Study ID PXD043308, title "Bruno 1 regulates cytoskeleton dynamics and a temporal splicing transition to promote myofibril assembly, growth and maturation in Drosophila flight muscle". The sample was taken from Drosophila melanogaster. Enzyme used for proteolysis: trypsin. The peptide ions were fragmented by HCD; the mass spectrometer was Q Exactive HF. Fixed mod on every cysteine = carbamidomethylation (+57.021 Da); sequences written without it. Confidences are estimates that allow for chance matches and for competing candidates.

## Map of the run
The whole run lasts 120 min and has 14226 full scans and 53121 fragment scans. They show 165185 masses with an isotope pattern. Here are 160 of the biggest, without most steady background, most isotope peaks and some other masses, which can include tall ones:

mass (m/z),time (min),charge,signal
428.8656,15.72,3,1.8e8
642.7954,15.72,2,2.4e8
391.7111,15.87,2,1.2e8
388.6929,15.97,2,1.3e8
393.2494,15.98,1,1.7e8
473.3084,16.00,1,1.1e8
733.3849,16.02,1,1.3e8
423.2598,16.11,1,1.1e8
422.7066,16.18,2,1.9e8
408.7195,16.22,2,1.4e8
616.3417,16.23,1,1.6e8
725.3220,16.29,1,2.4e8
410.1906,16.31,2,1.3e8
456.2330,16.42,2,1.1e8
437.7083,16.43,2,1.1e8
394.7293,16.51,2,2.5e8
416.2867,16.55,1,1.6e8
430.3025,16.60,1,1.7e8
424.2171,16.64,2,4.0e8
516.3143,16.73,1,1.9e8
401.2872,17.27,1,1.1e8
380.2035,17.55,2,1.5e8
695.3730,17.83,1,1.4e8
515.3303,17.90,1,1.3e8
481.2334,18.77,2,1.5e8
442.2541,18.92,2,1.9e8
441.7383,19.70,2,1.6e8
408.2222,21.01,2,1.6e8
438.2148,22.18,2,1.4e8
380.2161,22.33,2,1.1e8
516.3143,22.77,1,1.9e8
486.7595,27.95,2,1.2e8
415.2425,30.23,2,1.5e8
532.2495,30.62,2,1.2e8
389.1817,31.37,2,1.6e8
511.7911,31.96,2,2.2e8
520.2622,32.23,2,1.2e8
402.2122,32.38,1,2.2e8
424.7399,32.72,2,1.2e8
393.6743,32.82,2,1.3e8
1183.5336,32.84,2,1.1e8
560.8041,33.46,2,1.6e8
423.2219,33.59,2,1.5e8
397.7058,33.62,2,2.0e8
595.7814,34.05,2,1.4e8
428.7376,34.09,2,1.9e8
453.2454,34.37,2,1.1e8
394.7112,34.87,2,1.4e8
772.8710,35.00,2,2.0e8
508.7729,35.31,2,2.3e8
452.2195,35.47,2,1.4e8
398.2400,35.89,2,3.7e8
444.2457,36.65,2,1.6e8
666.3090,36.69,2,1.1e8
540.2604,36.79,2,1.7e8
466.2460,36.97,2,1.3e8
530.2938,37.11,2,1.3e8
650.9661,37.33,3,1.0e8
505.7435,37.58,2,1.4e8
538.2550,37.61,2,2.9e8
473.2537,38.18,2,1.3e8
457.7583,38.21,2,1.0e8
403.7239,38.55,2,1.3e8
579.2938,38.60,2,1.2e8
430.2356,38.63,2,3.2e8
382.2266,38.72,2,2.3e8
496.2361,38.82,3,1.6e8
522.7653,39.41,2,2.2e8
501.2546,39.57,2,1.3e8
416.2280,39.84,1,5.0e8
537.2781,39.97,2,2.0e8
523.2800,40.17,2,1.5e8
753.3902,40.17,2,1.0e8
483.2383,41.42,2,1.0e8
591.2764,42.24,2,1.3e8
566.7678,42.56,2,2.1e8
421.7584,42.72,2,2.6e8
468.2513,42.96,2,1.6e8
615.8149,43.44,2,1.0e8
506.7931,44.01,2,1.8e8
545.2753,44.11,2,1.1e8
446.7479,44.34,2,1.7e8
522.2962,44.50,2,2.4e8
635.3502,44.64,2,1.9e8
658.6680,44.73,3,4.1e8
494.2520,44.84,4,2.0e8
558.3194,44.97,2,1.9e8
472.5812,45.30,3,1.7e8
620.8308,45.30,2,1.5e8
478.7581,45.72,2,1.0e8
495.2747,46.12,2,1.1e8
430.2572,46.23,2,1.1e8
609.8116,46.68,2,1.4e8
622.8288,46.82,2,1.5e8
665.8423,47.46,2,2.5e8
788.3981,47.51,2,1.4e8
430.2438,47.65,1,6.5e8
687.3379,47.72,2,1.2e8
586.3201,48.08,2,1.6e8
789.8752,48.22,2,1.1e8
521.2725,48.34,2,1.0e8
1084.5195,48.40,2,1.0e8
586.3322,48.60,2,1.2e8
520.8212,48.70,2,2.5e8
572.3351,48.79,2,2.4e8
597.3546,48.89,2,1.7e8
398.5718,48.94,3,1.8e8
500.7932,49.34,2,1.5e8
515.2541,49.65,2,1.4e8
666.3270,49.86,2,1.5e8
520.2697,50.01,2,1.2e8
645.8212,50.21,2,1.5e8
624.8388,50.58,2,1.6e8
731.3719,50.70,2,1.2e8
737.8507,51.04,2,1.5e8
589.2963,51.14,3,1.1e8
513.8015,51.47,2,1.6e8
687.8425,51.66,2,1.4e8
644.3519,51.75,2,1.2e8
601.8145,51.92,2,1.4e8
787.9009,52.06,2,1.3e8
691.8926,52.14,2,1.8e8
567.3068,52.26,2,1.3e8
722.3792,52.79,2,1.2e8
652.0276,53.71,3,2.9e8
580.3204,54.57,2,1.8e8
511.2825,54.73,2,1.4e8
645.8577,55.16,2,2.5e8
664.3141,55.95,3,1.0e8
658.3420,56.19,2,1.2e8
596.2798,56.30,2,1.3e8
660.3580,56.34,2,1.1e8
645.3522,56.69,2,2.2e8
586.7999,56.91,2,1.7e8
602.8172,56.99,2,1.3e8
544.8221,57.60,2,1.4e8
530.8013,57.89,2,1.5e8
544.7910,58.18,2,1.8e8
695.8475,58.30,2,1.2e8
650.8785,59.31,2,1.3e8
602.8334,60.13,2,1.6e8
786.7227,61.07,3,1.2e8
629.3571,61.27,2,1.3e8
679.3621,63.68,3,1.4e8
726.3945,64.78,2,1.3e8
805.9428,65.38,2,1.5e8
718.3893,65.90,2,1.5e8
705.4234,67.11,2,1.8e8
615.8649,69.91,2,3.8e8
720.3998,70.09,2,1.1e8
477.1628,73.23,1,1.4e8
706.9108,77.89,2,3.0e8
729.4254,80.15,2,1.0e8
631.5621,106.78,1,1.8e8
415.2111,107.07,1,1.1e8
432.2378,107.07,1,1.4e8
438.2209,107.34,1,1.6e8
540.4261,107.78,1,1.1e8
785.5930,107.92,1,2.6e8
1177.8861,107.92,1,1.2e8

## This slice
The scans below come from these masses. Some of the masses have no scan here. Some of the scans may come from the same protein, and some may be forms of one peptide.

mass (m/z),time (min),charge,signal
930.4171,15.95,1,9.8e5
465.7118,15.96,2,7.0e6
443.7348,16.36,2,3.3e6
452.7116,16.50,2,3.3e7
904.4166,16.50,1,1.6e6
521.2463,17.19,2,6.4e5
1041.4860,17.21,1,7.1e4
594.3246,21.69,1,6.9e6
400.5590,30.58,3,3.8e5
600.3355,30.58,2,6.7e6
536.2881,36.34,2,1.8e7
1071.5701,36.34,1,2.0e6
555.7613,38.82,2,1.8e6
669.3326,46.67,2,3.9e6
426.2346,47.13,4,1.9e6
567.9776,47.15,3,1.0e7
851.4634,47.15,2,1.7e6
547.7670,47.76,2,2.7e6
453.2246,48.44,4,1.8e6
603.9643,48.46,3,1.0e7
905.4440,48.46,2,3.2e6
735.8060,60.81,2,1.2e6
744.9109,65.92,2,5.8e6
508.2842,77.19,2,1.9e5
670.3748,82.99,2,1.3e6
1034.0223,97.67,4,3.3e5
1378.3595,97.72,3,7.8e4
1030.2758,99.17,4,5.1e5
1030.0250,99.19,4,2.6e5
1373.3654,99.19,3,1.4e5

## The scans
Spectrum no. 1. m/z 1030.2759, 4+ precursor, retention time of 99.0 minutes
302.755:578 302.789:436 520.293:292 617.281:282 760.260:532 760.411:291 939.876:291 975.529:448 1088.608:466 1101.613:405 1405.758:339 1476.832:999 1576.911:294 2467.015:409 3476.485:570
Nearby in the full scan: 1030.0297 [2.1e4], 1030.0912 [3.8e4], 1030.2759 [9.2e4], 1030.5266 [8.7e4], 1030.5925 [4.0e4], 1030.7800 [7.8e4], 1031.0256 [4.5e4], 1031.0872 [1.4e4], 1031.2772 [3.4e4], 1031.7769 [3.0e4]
Peak labels:
975.529	y8
1088.608	y9
1476.832	y13
1101.613	y20 2+
520.293	int. KPFF
Potential peptides:
* VLSEMLDCKPFFFGDEPTTLDVVAFAVLSQLHYLSK as its M+1 isotope | 60%

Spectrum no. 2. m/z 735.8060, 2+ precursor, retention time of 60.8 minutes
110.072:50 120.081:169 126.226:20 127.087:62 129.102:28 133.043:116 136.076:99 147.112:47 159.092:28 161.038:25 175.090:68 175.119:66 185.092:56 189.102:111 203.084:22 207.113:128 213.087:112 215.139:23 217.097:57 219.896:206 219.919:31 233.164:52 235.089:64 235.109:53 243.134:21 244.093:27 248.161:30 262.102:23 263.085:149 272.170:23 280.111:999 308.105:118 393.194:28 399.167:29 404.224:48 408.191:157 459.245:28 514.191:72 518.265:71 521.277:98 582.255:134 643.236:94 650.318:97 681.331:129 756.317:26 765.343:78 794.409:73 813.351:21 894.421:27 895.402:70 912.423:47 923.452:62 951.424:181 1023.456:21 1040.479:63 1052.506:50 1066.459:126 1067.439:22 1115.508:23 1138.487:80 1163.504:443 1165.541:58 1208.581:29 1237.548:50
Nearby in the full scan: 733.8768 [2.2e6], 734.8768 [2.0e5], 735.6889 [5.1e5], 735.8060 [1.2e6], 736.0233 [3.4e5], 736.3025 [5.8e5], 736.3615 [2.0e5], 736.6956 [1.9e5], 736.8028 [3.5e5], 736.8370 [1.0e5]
Peak labels:
147.112	y1
248.161	y2
408.191	y3
521.277	y4
650.318	y5
765.343	y6
951.424	y7
1066.459	y8
1163.504	y9
582.255	y9 2+
308.105	b2
129.102	y1-H2O
133.043	a1
280.111	a2
185.092	int. PD-CO
213.087	int. PD
215.139	int. EI-CO
243.134	int. EI
399.167	int. PDW
514.191	int. PDWD
643.236	int. PDWDE
756.317	int. PDWDEI
120.081	imm(F)
159.092	imm(W)
Potential peptides:
* CFPDWDEICTK | 99%
Likely interfering peptide: SFVDQEMIESMR (2+), giving y1 175.119, b2 235.109, y3 393.194, y7 895.402, y8 1023.456, y9 1138.487, y10 1237.548

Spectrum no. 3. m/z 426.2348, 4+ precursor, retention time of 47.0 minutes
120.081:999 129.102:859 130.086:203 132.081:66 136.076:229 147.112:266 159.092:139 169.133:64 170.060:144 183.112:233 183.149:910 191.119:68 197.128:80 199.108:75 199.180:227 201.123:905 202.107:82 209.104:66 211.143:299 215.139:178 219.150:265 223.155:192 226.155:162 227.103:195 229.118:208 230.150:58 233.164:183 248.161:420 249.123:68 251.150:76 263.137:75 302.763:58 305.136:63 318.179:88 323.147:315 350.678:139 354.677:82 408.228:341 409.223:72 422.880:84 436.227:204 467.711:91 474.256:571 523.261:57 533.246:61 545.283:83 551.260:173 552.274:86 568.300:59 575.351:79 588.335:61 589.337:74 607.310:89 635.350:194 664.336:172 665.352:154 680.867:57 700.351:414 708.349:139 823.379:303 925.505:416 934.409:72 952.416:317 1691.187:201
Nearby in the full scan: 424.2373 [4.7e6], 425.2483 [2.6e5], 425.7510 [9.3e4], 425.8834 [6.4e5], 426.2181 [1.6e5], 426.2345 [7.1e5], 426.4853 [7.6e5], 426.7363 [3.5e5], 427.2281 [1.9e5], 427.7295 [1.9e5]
Peak labels:
147.112	y1
248.161	y2
474.256	y4
700.351	y6
350.678	y6 2+
925.505	y8
588.335	y10 2+
680.867	y12 2+
229.118	b2
664.336	b6
129.102	y1-H2O
130.086	y1-NH3
230.150	y2-H2O
201.123	a2
323.147	int. NAH
436.227	int. LNAH
Potential peptides:
* LDLNAHIPKPEPETK | 99%

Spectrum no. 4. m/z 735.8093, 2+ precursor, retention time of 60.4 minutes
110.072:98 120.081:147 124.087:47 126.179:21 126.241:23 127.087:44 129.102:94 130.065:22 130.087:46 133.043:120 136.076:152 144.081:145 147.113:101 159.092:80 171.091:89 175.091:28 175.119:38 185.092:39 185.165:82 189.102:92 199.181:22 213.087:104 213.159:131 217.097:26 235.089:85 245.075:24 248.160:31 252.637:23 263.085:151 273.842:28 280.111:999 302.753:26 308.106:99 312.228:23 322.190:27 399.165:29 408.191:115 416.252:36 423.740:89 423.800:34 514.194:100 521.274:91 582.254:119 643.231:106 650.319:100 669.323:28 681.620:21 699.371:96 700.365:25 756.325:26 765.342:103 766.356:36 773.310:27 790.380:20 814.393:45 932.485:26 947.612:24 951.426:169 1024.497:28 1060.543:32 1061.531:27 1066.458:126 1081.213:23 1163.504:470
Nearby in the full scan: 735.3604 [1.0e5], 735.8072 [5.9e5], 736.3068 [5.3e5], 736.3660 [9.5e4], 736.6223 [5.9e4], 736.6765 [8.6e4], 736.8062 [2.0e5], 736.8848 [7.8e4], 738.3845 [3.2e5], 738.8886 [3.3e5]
The same precursor as scan 2 and at about the same time. The peaks in common include scan 2's y3, y4, y5, y6, y7, y8, y9 and y9 2+.
Peak labels:
147.113	y1
248.160	y2
408.191	y3
521.274	y4
650.319	y5
765.342	y6
951.426	y7
1066.458	y8
1163.504	y9
582.254	y9 2+
308.106	b2
129.102	y1-H2O
130.087	y1-NH3
133.043	a1
280.111	a2
185.092	int. PD-CO
213.087	int. PD
245.075	int. DE
399.165	int. PDW
514.194	int. PDWD
643.231	int. PDWDE
756.325	int. PDWDEI
120.081	imm(F)
159.092	imm(W)
Potential peptides:
* CFPDWDEICTK | 99%

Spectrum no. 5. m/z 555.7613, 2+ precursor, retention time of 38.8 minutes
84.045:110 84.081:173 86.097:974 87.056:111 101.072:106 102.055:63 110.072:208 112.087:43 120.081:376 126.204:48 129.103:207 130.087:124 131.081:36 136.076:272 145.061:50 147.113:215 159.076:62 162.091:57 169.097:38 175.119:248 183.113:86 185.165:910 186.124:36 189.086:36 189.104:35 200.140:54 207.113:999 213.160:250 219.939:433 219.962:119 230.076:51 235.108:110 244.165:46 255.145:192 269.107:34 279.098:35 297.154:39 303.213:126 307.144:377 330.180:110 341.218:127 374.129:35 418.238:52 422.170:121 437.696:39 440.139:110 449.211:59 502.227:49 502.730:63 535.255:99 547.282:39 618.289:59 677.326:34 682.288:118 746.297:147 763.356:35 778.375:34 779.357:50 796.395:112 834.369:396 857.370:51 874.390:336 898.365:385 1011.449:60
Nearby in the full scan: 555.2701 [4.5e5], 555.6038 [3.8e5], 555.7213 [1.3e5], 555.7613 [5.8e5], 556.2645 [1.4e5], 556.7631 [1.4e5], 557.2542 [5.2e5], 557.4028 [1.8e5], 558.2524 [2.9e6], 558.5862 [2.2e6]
Peak labels:
147.113	y1
307.144	y2
422.170	y3
535.255	y4
682.288	y5
898.365	y7
1011.449	y8
213.160	b2
129.103	y1-H2O
130.087	y1-NH3
618.289	y5-CH4SO
834.369	y7-CH4SO
185.165	a2
84.045	imm(E-H2O)
84.081	imm(K-NH3)
86.097	imm(L/I)
102.055	imm(E)
Potential peptides:
* VLSEM(+15.99)LDCK | 99%

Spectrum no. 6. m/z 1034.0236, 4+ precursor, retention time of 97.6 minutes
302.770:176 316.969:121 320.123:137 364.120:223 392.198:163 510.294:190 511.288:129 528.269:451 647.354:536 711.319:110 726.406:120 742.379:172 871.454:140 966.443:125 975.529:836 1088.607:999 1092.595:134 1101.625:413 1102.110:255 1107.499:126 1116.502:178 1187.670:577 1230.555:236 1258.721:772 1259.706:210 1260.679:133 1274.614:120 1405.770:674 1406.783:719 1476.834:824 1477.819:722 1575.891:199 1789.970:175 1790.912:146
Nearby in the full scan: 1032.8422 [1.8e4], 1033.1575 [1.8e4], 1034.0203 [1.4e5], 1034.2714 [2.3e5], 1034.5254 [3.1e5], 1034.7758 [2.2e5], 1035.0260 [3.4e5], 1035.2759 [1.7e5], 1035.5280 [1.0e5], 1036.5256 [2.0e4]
Peak labels:
510.294	y4
647.354	y5
975.529	y8
1088.607	y9
1187.670	y10
1258.721	y11
1405.770	y12
1476.834	y13
1575.891	y14
1789.970	y16
1101.625	y20 2+
966.443	b16 2+
871.454	y7-NH3
1092.595	y20-H2O 2+
1107.499	b19-NH3 2+
320.123	int. FGD
364.120	int. SEM(+15.99)
392.198	int. PFF
528.269	int. PTTLD
711.319	int. PFFFGD
1406.783	y12 M+1
Potential peptides:
* VLSEM(+15.99)LDCKPFFFGDEPTTLDVVAFAVLSQLHYLSK | 90%

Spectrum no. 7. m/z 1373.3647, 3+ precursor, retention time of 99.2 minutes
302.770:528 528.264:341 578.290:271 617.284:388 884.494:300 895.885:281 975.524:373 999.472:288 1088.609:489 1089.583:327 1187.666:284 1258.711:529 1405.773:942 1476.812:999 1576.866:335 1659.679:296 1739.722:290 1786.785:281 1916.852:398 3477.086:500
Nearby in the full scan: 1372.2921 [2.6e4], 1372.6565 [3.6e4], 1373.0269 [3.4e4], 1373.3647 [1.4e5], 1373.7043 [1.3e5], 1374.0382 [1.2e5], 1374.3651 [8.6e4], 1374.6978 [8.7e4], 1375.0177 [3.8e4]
Peak labels:
975.524	y8
1088.609	y9
1187.666	y10
1258.711	y11
1405.773	y12
1476.812	y13
1786.785	b15
578.290	b10-H2O 2+
528.264	int. PTTLD
Potential peptides:
* VLSEMLDCKPFFFGDEPTTLDVVAFAVLSQLHYLSK as its M+1 isotope | 60%

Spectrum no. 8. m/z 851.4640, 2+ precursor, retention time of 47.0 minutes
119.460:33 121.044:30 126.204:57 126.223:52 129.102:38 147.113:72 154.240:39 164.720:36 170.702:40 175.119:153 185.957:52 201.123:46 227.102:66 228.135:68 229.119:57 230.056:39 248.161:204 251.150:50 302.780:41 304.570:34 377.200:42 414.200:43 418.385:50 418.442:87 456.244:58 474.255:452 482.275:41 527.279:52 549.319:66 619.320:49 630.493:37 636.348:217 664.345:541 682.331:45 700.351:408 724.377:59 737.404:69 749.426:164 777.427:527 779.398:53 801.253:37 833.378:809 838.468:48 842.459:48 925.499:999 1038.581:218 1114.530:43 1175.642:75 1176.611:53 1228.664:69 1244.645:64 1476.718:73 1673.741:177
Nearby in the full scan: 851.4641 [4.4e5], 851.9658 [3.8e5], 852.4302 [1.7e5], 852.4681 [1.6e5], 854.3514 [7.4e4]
Same neutral mass as scan 3, in a different charge state and at about the same time. Recurring here: that scan's b2, b6, y1, y2, y4, y6 and y8.
Peak labels:
147.113	y1
248.161	y2
377.200	y3
474.255	y4
700.351	y6
925.499	y8
1038.581	y9
1175.642	y10
737.404	y13 2+
229.119	b2
456.244	b4
527.279	b5
664.345	b6
777.427	b7
1228.664	b11
129.102	y1-H2O
682.331	y6-H2O
201.123	a2
636.348	a6
749.426	a7
842.459	parent-H2O 2+
227.102	int. PE
228.135	int. LN
251.150	int. HI
414.200	int. DLNA
Potential peptides:
* LDLNAHIPKPEPETK | 99%

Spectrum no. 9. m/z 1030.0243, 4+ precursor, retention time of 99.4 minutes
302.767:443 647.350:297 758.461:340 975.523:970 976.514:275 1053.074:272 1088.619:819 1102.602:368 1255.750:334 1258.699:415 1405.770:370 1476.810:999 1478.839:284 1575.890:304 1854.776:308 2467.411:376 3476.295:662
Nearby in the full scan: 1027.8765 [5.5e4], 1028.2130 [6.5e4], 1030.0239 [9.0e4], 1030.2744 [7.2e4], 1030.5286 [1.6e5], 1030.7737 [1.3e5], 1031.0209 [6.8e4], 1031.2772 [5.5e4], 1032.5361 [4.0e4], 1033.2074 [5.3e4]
Compared with scan 6, this peptide measures about 16.00 Da lighter. Shared peaks include that scan's y5, y8, y9, y11, y12, y13 and y14.
Peak labels:
647.350	y5
975.523	y8
1088.619	y9
1258.699	y11
1405.770	y12
1476.810	y13
1575.890	y14
1053.074	y19 2+
Potential peptides:
* VLSEMLDCKPFFFGDEPTTLDVVAFAVLSQLHYLSK | 60%

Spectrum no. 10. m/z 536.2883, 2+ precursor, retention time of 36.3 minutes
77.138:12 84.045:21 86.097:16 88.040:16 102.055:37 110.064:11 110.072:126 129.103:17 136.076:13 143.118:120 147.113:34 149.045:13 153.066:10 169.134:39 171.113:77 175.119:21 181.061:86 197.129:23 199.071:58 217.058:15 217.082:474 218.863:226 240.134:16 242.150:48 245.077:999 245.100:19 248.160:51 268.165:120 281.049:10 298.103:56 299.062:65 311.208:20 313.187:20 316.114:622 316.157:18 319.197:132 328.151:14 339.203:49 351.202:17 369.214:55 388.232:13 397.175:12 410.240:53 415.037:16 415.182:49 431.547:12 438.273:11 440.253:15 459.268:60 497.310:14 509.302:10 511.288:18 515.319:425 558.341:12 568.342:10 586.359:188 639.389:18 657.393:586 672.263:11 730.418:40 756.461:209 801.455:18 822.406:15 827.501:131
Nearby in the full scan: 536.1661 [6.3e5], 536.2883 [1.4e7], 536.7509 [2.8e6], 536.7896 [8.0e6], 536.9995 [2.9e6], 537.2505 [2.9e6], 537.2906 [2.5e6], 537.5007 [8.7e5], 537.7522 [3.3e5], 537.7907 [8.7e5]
Peak labels:
147.113	y1
248.160	y2
319.197	y3
515.319	y5
586.359	y6
657.393	y7
756.461	y8
827.501	y9
245.077	b2
316.114	b3
415.182	b4
129.103	y1-H2O
497.310	y5-H2O
568.342	y6-H2O
639.389	y7-H2O
298.103	b3-H2O
397.175	b4-H2O
88.040	a1
217.082	a2
143.118	int. AV-CO
169.134	int. PV-CO
171.113	int. AV
197.129	int. PV
240.134	int. AAP
242.150	int. AVA
268.165	int. APV
313.187	int. AVAA
339.203	int. VAAP
369.214	int. PVAT
84.045	imm(E-H2O)
102.055	imm(E)
Potential peptides:
* DEAVAAPVATK | 99%

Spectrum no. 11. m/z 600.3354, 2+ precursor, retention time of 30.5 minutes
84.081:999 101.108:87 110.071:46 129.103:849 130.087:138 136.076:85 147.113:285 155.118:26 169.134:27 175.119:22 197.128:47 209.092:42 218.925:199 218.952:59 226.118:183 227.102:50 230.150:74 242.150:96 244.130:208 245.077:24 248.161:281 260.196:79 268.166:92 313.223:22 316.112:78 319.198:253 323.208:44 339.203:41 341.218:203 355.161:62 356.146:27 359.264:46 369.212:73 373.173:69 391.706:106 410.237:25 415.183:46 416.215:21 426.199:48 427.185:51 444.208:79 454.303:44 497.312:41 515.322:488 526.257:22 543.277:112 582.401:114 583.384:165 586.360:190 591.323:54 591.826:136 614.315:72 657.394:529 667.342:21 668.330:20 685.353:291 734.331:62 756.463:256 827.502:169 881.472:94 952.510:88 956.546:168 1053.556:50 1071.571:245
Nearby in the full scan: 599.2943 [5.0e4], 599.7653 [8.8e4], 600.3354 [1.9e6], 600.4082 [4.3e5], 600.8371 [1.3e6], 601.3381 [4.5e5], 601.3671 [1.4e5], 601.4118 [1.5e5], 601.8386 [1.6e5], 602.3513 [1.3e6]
Relative to scan 10, the neutral mass is about 128.09 Da heavier. The peaks in common include scan 10's y1, y2, y3, y5, y6, y7, y8 and y9. Shifted by that mass: that scan's b2 to 373.173 (b3 here), b3 to 444.208 (b4 here), b4 to 543.277 (b5 here).
Peak labels:
147.113	y1
248.161	y2
319.198	y3
515.322	y5
586.360	y6
657.394	y7
756.463	y8
827.502	y9
956.546	y10
1071.571	y11
244.130	b2
373.173	b3
444.208	b4
543.277	b5
614.315	b6
685.353	b7
391.706	b8 2+
881.472	b9
952.510	b10
1053.556	b11
129.103	y1-H2O
130.087	y1-NH3
230.150	y2-H2O
497.312	y5-H2O
226.118	b2-H2O
227.102	b2-NH3
355.161	b3-H2O
356.146	b3-NH3
426.199	b4-H2O
427.185	b4-NH3
667.342	b7-H2O
668.330	b7-NH3
101.108	a1
416.215	a4
591.826	parent-NH3 2+
169.134	int. PV-CO
197.128	int. PV
242.150	int. AVA
245.077	int. DE
268.166	int. APV
316.112	int. DEA
339.203	int. VAAP
369.212	int. PVAT
415.183	int. DEAV
84.081	imm(K-NH3)
Potential peptides:
* KDEAVAAPVATK | 99%

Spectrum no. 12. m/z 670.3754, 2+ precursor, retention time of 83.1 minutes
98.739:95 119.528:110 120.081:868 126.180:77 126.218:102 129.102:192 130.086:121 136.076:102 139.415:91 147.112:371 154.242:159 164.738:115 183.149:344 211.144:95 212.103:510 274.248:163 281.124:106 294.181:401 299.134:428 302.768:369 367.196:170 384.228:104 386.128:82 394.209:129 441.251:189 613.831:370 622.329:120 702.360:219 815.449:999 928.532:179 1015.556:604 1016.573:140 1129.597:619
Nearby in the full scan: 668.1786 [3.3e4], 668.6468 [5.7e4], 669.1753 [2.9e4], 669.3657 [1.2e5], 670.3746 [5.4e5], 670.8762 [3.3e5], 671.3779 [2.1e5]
Peak labels:
147.112	y1
294.181	y2
441.251	y3
702.360	y5
815.449	y6
928.532	y7
1015.556	y8
1129.597	y9
613.831	y10 2+
211.144	b2
129.102	y1-H2O
130.086	y1-NH3
394.209	b4-H2O
183.149	a2
212.103	int. PN
281.124	int. PNS-H2O
299.134	int. PNS
120.081	imm(F)
Potential peptides:
* LPNSILNFFFK | 99%

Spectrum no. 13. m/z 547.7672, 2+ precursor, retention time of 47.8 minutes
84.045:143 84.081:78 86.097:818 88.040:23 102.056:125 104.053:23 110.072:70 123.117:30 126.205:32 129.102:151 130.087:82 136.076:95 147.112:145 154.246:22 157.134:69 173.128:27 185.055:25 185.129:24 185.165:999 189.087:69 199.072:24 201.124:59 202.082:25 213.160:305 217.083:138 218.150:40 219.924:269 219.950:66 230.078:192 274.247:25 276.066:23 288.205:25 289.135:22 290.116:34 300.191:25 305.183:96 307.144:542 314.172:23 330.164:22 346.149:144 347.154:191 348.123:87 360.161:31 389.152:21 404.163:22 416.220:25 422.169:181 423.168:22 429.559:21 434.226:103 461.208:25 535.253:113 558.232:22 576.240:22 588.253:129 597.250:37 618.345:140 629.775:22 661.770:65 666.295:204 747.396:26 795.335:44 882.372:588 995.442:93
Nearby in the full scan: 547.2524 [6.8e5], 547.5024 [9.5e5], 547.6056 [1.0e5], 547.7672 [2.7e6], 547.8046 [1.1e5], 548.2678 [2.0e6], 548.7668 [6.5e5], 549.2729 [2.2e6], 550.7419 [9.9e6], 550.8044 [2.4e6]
Against scan 5, this peptide measures about 15.99 Da lighter. The peaks in common include scan 5's b2, y1, y2, y3 and y4. Shifted by that mass: that scan's y5 to 666.295, y7 to 882.372.
Peak labels:
147.112	y1
307.144	y2
422.169	y3
535.253	y4
666.295	y5
795.335	y6
882.372	y7
213.160	b2
300.191	b3
129.102	y1-H2O
130.087	y1-NH3
289.135	y2-H2O
290.116	y2-NH3
404.163	y3-H2O
185.165	a2
173.128	int. LS-CO
189.087	int. SE-CO
199.072	int. SE-H2O
201.124	int. LS
217.083	int. SE
276.066	int. DC
330.164	int. LSE
348.123	int. SEM
360.161	int. MLD
461.208	int. LSEM
84.045	imm(E-H2O)
84.081	imm(K-NH3)
86.097	imm(L/I)
88.040	imm(D)
102.056	imm(E)
104.053	imm(M)
Potential peptides:
* VLSEMLDCK | 99%

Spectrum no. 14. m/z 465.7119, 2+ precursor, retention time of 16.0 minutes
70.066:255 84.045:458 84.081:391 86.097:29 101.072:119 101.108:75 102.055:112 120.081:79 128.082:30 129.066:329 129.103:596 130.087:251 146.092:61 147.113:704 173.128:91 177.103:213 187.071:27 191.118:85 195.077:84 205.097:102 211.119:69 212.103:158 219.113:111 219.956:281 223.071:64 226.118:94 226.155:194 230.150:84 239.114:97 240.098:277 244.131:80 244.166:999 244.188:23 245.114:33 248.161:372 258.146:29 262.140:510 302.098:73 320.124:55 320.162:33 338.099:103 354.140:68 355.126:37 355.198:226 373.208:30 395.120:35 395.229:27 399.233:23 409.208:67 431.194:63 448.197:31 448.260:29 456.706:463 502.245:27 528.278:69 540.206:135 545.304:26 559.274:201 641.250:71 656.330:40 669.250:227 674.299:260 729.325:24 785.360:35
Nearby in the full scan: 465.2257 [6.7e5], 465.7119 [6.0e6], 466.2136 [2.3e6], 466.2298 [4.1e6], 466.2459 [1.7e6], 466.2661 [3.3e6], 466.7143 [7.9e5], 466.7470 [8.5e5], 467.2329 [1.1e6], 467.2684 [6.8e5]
Peak labels:
147.113	y1
244.166	y2
373.208	y3
559.274	y5
674.299	y6
129.103	y1-H2O
130.087	y1-NH3
226.155	y2-H2O
355.198	y3-H2O
239.114	b2-H2O
240.098	b2-NH3
354.140	b3-H2O
355.126	b3-NH3
540.206	b5-H2O
669.250	b6-H2O
101.072	a1
456.706	parent-H2O 2+
187.071	int. GE
302.098	int. DGE
70.066	imm(P)
84.045	imm(E-H2O)
84.081	imm(K-NH3)
101.108	imm(K)
102.055	imm(E)
Potential peptides:
* QQDGEEPK | 99%

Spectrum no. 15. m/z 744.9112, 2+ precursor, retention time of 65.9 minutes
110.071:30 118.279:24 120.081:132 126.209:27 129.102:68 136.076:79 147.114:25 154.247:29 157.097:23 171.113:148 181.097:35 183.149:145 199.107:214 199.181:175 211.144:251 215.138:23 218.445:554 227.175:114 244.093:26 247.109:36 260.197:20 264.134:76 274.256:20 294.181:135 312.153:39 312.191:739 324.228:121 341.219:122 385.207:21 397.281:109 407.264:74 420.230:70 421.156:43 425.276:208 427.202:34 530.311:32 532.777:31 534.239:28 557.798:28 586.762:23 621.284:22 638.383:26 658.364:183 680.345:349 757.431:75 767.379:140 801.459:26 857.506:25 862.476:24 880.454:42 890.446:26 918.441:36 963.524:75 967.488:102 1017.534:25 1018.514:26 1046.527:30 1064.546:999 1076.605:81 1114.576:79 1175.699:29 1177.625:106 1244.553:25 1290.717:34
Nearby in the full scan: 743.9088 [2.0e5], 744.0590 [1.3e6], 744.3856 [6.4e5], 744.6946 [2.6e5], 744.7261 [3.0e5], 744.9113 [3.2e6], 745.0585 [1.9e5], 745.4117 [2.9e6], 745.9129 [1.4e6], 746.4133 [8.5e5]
Peak labels:
147.114	y1
260.197	y2
420.230	y3
680.345	y5
767.379	y6
880.454	y7
967.488	y8
1064.546	y9
532.777	y9 2+
1177.625	y10
1290.717	y11
199.107	b2
312.191	b3
425.276	b4
129.102	y1-H2O
1046.527	y9-H2O
181.097	b2-H2O
294.181	b3-H2O
407.264	b4-H2O
171.113	a2
397.281	a4
183.149	int. PL-CO
199.181	int. LL-CO
211.144	int. PL
227.175	int. LL
324.228	int. PLL
385.207	int. PSLS
421.156	int. PYC
534.239	int. PYCL
136.076	imm(Y)
Potential peptides:
* TPLLPSLSPYCLK | 99%

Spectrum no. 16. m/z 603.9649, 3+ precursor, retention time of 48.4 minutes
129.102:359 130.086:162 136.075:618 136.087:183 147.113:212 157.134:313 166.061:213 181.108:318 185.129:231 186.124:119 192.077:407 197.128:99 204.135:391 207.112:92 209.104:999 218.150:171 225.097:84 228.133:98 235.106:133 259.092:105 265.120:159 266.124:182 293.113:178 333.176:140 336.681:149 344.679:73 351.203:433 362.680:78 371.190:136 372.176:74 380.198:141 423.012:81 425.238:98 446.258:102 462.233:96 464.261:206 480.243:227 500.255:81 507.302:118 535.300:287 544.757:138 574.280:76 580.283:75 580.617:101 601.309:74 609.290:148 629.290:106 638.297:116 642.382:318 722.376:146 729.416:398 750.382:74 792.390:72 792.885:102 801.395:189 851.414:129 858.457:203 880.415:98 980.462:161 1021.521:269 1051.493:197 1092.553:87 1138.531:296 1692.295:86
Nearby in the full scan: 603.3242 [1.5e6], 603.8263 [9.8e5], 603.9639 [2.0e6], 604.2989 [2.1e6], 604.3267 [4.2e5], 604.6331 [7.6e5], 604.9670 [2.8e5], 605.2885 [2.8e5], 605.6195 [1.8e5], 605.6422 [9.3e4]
Peak labels:
147.113	y1
204.135	y2
351.203	y3
480.243	y4
609.290	y5
722.376	y6
851.414	y7
980.462	y8
1051.493	y9
1138.531	y10
638.297	y11 2+
801.395	y15 2+
580.283	y16 3+
209.104	b2
266.124	b3
535.300	b6
336.681	b7 2+
380.198	b8 2+
544.757	b11 2+
601.309	b12 2+
129.102	y1-H2O
130.086	y1-NH3
186.124	y2-H2O
462.233	y4-H2O
629.290	y11-H2O 2+
792.390	y15-H2O 2+
792.885	y15-NH3 2+
371.190	b8-H2O 2+
181.108	a2
507.302	a6
225.097	int. HS
228.133	int. GIG
259.092	int. EE
372.176	int. EEI
580.617	y16 3+ M+1
Potential peptides:
* AHGIGVHSAEEIEEFGK | 99%
Likely interfering peptide: LAYESPVIDAK (2+), giving b2 185.129, y2 218.150, y3 333.176, y6 642.382, y7 729.416, y8 858.457, y9 1021.521, y10 1092.553

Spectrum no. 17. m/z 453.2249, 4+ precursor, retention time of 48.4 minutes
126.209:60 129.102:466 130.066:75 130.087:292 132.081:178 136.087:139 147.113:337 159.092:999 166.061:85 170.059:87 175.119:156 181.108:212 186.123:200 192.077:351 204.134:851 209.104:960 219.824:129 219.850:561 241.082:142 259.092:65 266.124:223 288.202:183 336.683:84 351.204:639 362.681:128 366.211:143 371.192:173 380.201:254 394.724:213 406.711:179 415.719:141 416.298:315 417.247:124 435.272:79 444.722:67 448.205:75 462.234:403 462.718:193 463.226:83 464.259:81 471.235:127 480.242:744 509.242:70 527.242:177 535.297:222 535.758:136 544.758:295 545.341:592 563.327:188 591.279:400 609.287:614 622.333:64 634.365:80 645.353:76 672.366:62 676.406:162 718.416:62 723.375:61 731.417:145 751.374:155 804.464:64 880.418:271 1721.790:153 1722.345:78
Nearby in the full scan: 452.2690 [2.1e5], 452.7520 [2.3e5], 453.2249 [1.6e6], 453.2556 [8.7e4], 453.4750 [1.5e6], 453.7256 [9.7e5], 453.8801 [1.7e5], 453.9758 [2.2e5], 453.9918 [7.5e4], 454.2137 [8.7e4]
The same neutral mass as scan 16, in a different charge state and at about the same time. Shared peaks include scan 16's b7 2+, b8 2+, b11 2+, y1, y2, y3, y4 and y5.
Peak labels:
147.113	y1
204.134	y2
351.204	y3
480.242	y4
609.287	y5
209.104	b2
266.124	b3
535.297	b6
672.366	b7
336.683	b7 2+
380.201	b8 2+
415.719	b9 2+
544.758	b11 2+
129.102	y1-H2O
130.087	y1-NH3
186.123	y2-H2O
462.234	y4-H2O
463.226	y4-NH3
591.279	y5-H2O
1721.790	y16-NH3
371.192	b8-H2O 2+
406.711	b9-H2O 2+
471.235	b10-H2O 2+
535.758	b11-H2O 2+
181.108	a2
241.082	int. EE-H2O
259.092	int. EE
Potential peptides:
* AHGIGVHSAEEIEEFGK | 99%

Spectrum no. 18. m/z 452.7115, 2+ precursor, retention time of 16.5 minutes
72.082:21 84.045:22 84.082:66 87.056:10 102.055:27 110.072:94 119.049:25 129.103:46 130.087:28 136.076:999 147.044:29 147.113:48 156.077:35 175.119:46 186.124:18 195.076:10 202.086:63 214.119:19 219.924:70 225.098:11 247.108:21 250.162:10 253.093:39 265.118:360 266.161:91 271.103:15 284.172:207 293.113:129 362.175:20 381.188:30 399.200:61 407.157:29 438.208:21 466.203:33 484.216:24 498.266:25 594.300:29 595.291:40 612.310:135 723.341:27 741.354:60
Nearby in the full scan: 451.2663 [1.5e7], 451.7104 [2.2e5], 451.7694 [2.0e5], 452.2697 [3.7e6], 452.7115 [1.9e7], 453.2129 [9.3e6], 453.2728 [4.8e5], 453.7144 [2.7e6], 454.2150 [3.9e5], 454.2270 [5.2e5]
Peak labels:
147.113	y1
284.172	y2
399.200	y3
498.266	y4
612.310	y5
741.354	y6
293.113	b2
407.157	b3
129.103	y1-H2O
130.087	y1-NH3
266.161	y2-H2O
381.188	y3-H2O
594.300	y5-H2O
723.341	y6-H2O
362.175	y6-H2O 2+
265.118	a2
186.124	int. NV-CO
214.119	int. NV
225.098	int. DH-CO
253.093	int. DH
466.203	int. NVDH
72.082	imm(V)
84.045	imm(E-H2O)
84.082	imm(K-NH3)
87.056	imm(N)
102.055	imm(E)
110.072	imm(H)
136.076	imm(Y)
Potential peptides:
* YENVDHK | 99%

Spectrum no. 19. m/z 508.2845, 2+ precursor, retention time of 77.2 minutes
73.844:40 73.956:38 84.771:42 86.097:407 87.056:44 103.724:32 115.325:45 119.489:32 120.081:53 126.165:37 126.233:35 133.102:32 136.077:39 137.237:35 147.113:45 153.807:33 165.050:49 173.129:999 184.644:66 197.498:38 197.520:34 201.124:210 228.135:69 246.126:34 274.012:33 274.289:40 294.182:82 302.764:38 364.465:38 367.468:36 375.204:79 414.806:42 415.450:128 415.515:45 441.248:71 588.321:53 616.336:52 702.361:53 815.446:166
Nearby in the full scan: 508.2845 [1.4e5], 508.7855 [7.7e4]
Compared with scan 12, the neutral mass is about 324.18 Da lighter. The peaks in common include scan 12's y1, y2, y3, y5 and y6.
Peak labels:
147.113	y1
294.182	y2
441.248	y3
588.321	y4
702.361	y5
815.446	y6
201.124	b2
173.129	a2
228.135	int. LN
375.204	int. LNF
86.097	imm(L/I)
87.056	imm(N)
120.081	imm(F)
Potential peptides:
* SILNFFFK | 99%

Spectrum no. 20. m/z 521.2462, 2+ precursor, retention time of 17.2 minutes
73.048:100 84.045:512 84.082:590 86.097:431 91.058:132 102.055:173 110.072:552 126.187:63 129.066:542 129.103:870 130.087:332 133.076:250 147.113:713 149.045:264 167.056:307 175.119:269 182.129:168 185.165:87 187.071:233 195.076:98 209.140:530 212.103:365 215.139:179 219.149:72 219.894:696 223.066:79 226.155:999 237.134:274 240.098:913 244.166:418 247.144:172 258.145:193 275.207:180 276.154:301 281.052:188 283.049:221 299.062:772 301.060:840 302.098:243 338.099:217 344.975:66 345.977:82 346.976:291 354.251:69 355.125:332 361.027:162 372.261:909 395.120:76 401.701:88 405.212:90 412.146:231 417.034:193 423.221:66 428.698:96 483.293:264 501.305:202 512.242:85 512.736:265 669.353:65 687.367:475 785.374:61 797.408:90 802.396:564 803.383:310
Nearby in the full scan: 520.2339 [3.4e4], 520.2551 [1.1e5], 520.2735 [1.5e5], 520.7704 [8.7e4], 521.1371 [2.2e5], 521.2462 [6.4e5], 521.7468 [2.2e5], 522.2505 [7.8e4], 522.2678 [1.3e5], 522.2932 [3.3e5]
Peak labels:
147.113	y1
275.207	y2
372.261	y3
501.305	y4
687.367	y6
802.396	y7
401.701	y7 2+
240.098	b2
355.125	b3
412.146	b4
129.103	y1-H2O
130.087	y1-NH3
354.251	y3-H2O
483.293	y4-H2O
669.353	y6-H2O
785.374	y7-NH3
338.099	b3-NH3
395.120	b4-NH3
84.045	a1
212.103	a2
512.242	parent-H2O 2+
512.736	parent-NH3 2+
302.098	int. DGE
84.082	imm(K-NH3)
102.055	imm(E)
Potential peptides:
* (-17.03)-QQDGEEPKK | 99%

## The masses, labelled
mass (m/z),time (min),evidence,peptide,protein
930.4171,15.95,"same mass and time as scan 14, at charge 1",QQDGEEPK,fax
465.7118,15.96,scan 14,QQDGEEPK,fax
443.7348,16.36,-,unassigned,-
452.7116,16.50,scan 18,YENVDHK,fax
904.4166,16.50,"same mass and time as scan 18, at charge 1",YENVDHK,fax
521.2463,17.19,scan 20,(-17.03)-QQDGEEPKK,fax
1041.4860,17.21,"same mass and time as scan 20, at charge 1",(-17.03)-QQDGEEPKK,fax
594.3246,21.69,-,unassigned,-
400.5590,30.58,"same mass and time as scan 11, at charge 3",KDEAVAAPVATK,fax
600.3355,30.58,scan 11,KDEAVAAPVATK,fax
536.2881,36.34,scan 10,DEAVAAPVATK,fax
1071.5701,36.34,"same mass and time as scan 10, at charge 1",DEAVAAPVATK,fax
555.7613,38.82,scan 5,VLSEM(+15.99)LDCK,fax
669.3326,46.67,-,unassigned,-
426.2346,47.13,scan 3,LDLNAHIPKPEPETK,fax
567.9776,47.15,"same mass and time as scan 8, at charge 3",LDLNAHIPKPEPETK,fax
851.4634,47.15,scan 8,LDLNAHIPKPEPETK,fax
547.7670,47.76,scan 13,VLSEMLDCK,fax
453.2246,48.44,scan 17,AHGIGVHSAEEIEEFGK,fax
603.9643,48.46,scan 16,AHGIGVHSAEEIEEFGK,fax
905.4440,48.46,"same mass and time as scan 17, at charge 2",AHGIGVHSAEEIEEFGK,fax
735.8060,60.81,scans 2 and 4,CFPDWDEICTK,fax
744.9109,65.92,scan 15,TPLLPSLSPYCLK,fax
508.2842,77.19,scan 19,SILNFFFK,fax
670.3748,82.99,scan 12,LPNSILNFFFK,fax
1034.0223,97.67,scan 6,VLSEM(+15.99)LDCKPFFFGDEPTTLDVVAFAVLSQLHYLSK,fax
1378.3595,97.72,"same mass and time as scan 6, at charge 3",VLSEM(+15.99)LDCKPFFFGDEPTTLDVVAFAVLSQLHYLSK,fax
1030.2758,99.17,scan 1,VLSEMLDCKPFFFGDEPTTLDVVAFAVLSQLHYLSK as its M+1 isotope (uncertain),"fax, if the peptide is right"
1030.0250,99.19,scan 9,VLSEMLDCKPFFFGDEPTTLDVVAFAVLSQLHYLSK (uncertain),"fax, if the peptide is right"
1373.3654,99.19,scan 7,VLSEMLDCKPFFFGDEPTTLDVVAFAVLSQLHYLSK as its M+1 isotope (uncertain),"fax, if the peptide is right"

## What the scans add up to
- Scans 2, 3, 4, 5, 6, 8, 10, 11, 12, 13, 14, 15, 16, 17, 18, 19 and 20: 13 peptides of Failed axon connections (fax, Q95RI5). These scans cover residues 66-85, 114-126, 138-144, 236-246, 262-278, 283-318 and 346-371 of its 418 residues. Scans 1, 7 and 9 may belong here too.